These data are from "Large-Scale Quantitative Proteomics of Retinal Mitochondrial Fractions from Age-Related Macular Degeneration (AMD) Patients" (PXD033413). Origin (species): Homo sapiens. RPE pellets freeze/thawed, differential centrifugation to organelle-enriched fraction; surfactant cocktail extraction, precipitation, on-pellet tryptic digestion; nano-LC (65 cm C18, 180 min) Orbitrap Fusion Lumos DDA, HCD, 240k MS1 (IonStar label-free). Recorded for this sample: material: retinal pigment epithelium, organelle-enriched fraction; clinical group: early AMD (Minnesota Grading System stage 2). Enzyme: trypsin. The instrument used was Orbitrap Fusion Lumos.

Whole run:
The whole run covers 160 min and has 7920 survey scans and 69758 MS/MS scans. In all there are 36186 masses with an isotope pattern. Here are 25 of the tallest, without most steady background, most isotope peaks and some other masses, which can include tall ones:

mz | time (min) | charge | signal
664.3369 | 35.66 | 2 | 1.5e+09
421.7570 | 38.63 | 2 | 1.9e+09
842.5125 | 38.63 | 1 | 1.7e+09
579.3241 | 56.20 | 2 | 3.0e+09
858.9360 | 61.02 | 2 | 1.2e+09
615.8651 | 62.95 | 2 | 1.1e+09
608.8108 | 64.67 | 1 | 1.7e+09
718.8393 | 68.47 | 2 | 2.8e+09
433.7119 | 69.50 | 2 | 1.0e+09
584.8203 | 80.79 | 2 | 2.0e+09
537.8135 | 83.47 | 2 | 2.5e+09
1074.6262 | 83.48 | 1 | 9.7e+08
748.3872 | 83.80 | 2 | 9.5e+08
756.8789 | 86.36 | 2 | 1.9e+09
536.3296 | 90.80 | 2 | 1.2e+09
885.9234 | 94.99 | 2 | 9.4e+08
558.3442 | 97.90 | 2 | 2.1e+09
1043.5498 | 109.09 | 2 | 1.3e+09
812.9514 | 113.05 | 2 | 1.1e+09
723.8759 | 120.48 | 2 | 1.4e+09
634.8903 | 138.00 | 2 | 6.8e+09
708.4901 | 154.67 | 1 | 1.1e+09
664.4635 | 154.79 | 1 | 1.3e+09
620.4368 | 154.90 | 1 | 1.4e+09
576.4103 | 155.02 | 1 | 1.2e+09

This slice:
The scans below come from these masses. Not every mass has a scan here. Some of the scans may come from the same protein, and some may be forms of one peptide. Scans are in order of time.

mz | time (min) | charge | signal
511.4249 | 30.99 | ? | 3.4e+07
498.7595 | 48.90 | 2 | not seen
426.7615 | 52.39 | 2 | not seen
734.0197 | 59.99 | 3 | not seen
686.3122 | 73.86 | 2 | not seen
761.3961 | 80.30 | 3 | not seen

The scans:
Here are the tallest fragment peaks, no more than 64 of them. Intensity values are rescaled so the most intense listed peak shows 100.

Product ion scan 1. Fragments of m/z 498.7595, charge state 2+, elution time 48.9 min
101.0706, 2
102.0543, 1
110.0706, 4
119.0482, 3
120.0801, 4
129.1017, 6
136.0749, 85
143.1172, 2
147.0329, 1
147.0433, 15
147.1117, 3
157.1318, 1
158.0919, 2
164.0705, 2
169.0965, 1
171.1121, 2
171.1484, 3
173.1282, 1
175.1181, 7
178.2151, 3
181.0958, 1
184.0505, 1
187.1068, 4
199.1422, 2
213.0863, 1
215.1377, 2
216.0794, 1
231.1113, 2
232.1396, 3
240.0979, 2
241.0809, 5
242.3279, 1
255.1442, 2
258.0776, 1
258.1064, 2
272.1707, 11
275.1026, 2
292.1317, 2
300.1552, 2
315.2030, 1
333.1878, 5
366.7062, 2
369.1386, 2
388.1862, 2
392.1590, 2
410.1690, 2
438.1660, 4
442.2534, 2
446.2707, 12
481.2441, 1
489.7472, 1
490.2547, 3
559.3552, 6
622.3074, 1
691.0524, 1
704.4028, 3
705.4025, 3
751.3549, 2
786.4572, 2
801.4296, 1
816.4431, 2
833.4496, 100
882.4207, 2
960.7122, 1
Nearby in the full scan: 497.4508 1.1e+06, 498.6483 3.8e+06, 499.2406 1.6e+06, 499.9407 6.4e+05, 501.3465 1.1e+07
Proposed sequence: no reliable match

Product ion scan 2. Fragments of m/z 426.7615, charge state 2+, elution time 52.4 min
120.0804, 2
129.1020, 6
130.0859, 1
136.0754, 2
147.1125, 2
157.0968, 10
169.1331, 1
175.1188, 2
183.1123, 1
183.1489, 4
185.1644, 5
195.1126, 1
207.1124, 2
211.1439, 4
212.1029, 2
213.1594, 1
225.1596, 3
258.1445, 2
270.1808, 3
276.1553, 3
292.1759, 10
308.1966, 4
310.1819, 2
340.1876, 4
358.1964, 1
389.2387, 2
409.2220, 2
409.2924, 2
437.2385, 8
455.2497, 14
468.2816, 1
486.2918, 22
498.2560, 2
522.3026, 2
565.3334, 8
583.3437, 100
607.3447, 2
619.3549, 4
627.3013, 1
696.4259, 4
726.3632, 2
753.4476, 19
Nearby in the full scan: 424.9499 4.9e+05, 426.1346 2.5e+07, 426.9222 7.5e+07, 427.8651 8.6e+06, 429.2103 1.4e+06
Proposed sequence: VGLPPLEK (0.99)
Peak labels:
ion	m/z
y1	147.1125
y2	276.1553
y3	389.2387
y4	486.2918
y5	583.3437
y5 2+	292.1759
y6	696.4259
y7	753.4476
b2	157.0968
b3	270.1808
y1-NH3	130.0859
y2-H2O	258.1445
y4-H2O	468.2816
y5-H2O	565.3334
a2	129.1020
int. LP-CO	183.1489
int. PP	195.1126
int. LP	211.1439
int. LPP	308.1966
int. PLE	340.1876
int. PPLE	437.2385

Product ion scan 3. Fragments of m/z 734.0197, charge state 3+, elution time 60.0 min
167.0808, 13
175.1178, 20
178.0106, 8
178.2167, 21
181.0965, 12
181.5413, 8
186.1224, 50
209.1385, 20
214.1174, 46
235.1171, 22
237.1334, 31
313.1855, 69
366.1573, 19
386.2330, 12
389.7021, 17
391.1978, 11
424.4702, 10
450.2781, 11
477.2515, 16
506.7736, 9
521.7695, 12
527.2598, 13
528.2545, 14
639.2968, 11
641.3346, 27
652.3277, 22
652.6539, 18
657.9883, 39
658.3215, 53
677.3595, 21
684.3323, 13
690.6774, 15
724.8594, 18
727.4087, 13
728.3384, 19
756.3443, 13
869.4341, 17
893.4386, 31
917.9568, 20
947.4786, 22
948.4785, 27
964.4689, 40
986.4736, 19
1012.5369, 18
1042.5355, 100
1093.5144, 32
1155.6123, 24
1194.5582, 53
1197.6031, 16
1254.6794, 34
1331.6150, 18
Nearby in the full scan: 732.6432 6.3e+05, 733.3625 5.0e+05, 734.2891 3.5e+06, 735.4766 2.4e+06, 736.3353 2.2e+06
Proposed sequence: MPHVQYIHTEASESLC[Carbamidomethyl]GLK (0.99)
Peak labels:
ion	m/z
y4	477.2515
y6	677.3595
y8	893.4386
y9	964.4689
y10	1093.5144
y11	1194.5582
y12	1331.6150
y16 2+	917.9568
y17 2+	986.4736
y17 3+	657.9883
b3	366.1573
b6	756.3443
b7	869.4341
precursor-NH3 3+	728.3384
int. VQY	391.1978
int. HVQY	528.2545
y17 3+ iso1	658.3215
Apparently also in the isolation window: NVVLPTETEVAPAK, charge 2, m/z 734.40; its peaks: b2 214.1174, b3 313.1855, y10 1042.5355, y11 1155.6123, y12 1254.6794

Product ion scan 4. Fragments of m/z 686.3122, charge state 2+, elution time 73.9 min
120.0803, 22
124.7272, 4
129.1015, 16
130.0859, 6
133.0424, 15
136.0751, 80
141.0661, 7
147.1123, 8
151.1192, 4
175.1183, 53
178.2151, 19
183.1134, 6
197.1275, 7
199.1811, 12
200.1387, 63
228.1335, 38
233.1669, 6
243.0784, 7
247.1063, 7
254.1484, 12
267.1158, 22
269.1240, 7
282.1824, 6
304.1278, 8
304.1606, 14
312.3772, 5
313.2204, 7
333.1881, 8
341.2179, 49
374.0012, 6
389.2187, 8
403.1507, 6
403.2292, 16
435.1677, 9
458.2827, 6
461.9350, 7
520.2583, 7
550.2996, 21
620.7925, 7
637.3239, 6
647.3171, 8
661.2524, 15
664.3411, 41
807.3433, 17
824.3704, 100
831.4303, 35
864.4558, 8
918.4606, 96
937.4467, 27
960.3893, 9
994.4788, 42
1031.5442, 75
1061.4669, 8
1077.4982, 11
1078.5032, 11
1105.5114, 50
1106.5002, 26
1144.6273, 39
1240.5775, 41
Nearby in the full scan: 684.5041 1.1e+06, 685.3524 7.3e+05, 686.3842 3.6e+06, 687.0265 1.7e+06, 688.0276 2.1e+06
Proposed sequence: MYT[Dehydrated]GLC[Carbamidomethyl]NFVER (0.85)
Peak labels:
ion	m/z
y1	175.1183
y2	304.1606
y3	403.2292
y4	550.2996
y5	664.3411
y6	824.3704
y7	937.4467
y8	994.4788
y10	1240.5775
y10 2+	620.7925
b4	435.1677
y5-NH3	647.3171
y6-NH3	807.3433
a2	267.1158
int. T[Dehydrated]G	141.0661
int. YT[Dehydrated]	247.1063
int. T[Dehydrated]GL	254.1484
int. YT[Dehydrated]G	304.1278
imm(F)	120.0803
imm(C(cam))	133.0424
imm(Y)	136.0751

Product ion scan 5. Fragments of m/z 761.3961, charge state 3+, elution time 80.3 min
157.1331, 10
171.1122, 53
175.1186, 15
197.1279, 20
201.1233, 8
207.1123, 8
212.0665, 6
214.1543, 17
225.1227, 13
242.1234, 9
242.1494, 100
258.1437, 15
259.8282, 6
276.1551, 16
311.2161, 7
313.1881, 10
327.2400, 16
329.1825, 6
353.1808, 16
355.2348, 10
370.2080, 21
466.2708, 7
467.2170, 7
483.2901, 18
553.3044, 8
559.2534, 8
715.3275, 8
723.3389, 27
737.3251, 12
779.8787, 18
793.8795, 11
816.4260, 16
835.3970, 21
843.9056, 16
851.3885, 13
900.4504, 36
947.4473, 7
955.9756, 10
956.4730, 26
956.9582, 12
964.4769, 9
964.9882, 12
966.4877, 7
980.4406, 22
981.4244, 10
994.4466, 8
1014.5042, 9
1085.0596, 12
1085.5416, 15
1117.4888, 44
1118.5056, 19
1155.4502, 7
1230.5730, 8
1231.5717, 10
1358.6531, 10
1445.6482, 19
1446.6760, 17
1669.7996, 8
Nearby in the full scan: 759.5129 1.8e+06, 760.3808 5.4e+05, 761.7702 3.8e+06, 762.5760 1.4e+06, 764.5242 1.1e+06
Proposed sequence: IGALQLQLSQLHEQC[Carbamidomethyl]SSLEK (0.99)
Peak labels:
ion	m/z
y2	276.1551
y6	723.3389
y7	851.3885
y8	980.4406
y9	1117.4888
y9 2+	559.2534
y10	1230.5730
y11	1358.6531
y12	1445.6482
y13 2+	779.8787
y14 2+	843.9056
y15 2+	900.4504
y16 2+	964.4769
y19 2+	1085.0596
b2	171.1122
b3	242.1494
b4	355.2348
b5	483.2901
y2-H2O	258.1437
y14-NH3	1669.7996
y14-NH3 2+	835.3970
y16-NH3 2+	955.9756
b5-NH3	466.2708
a3	214.1543
a4	327.2400
int. LS	201.1233
int. ALQ	313.1881
int. QLS	329.1825
int. QLQ	370.2080
y10 iso1	1231.5717

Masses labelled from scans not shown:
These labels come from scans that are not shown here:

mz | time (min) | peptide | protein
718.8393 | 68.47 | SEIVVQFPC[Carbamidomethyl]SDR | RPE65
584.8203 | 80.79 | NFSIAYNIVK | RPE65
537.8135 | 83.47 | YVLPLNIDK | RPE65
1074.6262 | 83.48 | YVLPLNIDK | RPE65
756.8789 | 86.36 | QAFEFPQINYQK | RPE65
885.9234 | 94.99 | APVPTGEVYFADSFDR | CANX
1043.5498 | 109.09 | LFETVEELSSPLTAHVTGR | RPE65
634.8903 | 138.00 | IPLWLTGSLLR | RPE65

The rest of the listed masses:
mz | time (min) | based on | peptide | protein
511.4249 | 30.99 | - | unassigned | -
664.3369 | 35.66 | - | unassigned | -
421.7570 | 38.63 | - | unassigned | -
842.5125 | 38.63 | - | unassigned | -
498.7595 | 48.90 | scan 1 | unassigned | -
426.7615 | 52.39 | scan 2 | VGLPPLEK | HADHB
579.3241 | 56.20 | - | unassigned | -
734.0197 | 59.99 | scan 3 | MPHVQYIHTEASESLC[Carbamidomethyl]GLK | TIMP3
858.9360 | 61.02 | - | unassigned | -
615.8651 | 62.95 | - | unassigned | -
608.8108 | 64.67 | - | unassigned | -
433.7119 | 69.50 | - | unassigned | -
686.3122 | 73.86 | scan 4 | MYT[Dehydrated]GLC[Carbamidomethyl]NFVER | TIMP3
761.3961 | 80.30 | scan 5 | IGALQLQLSQLHEQC[Carbamidomethyl]SSLEK | RUFY1
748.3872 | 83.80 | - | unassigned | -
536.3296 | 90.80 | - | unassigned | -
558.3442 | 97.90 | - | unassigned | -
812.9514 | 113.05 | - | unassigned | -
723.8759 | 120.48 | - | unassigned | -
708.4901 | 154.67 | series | probably an ethoxylated polymer, one of a series 44.026 Da apart in neutral mass | -
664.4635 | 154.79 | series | probably an ethoxylated polymer, one of a series 44.026 Da apart in neutral mass | -
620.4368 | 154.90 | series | probably an ethoxylated polymer, one of a series 44.026 Da apart in neutral mass | -
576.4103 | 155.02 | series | probably an ethoxylated polymer, one of a series 44.026 Da apart in neutral mass | -

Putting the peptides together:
- Scans 3 and 4: 2 peptides of Metalloproteinase inhibitor 3 (TIMP3, P35625). These scans cover residues 76-94 and 113-123 of its 211 residues.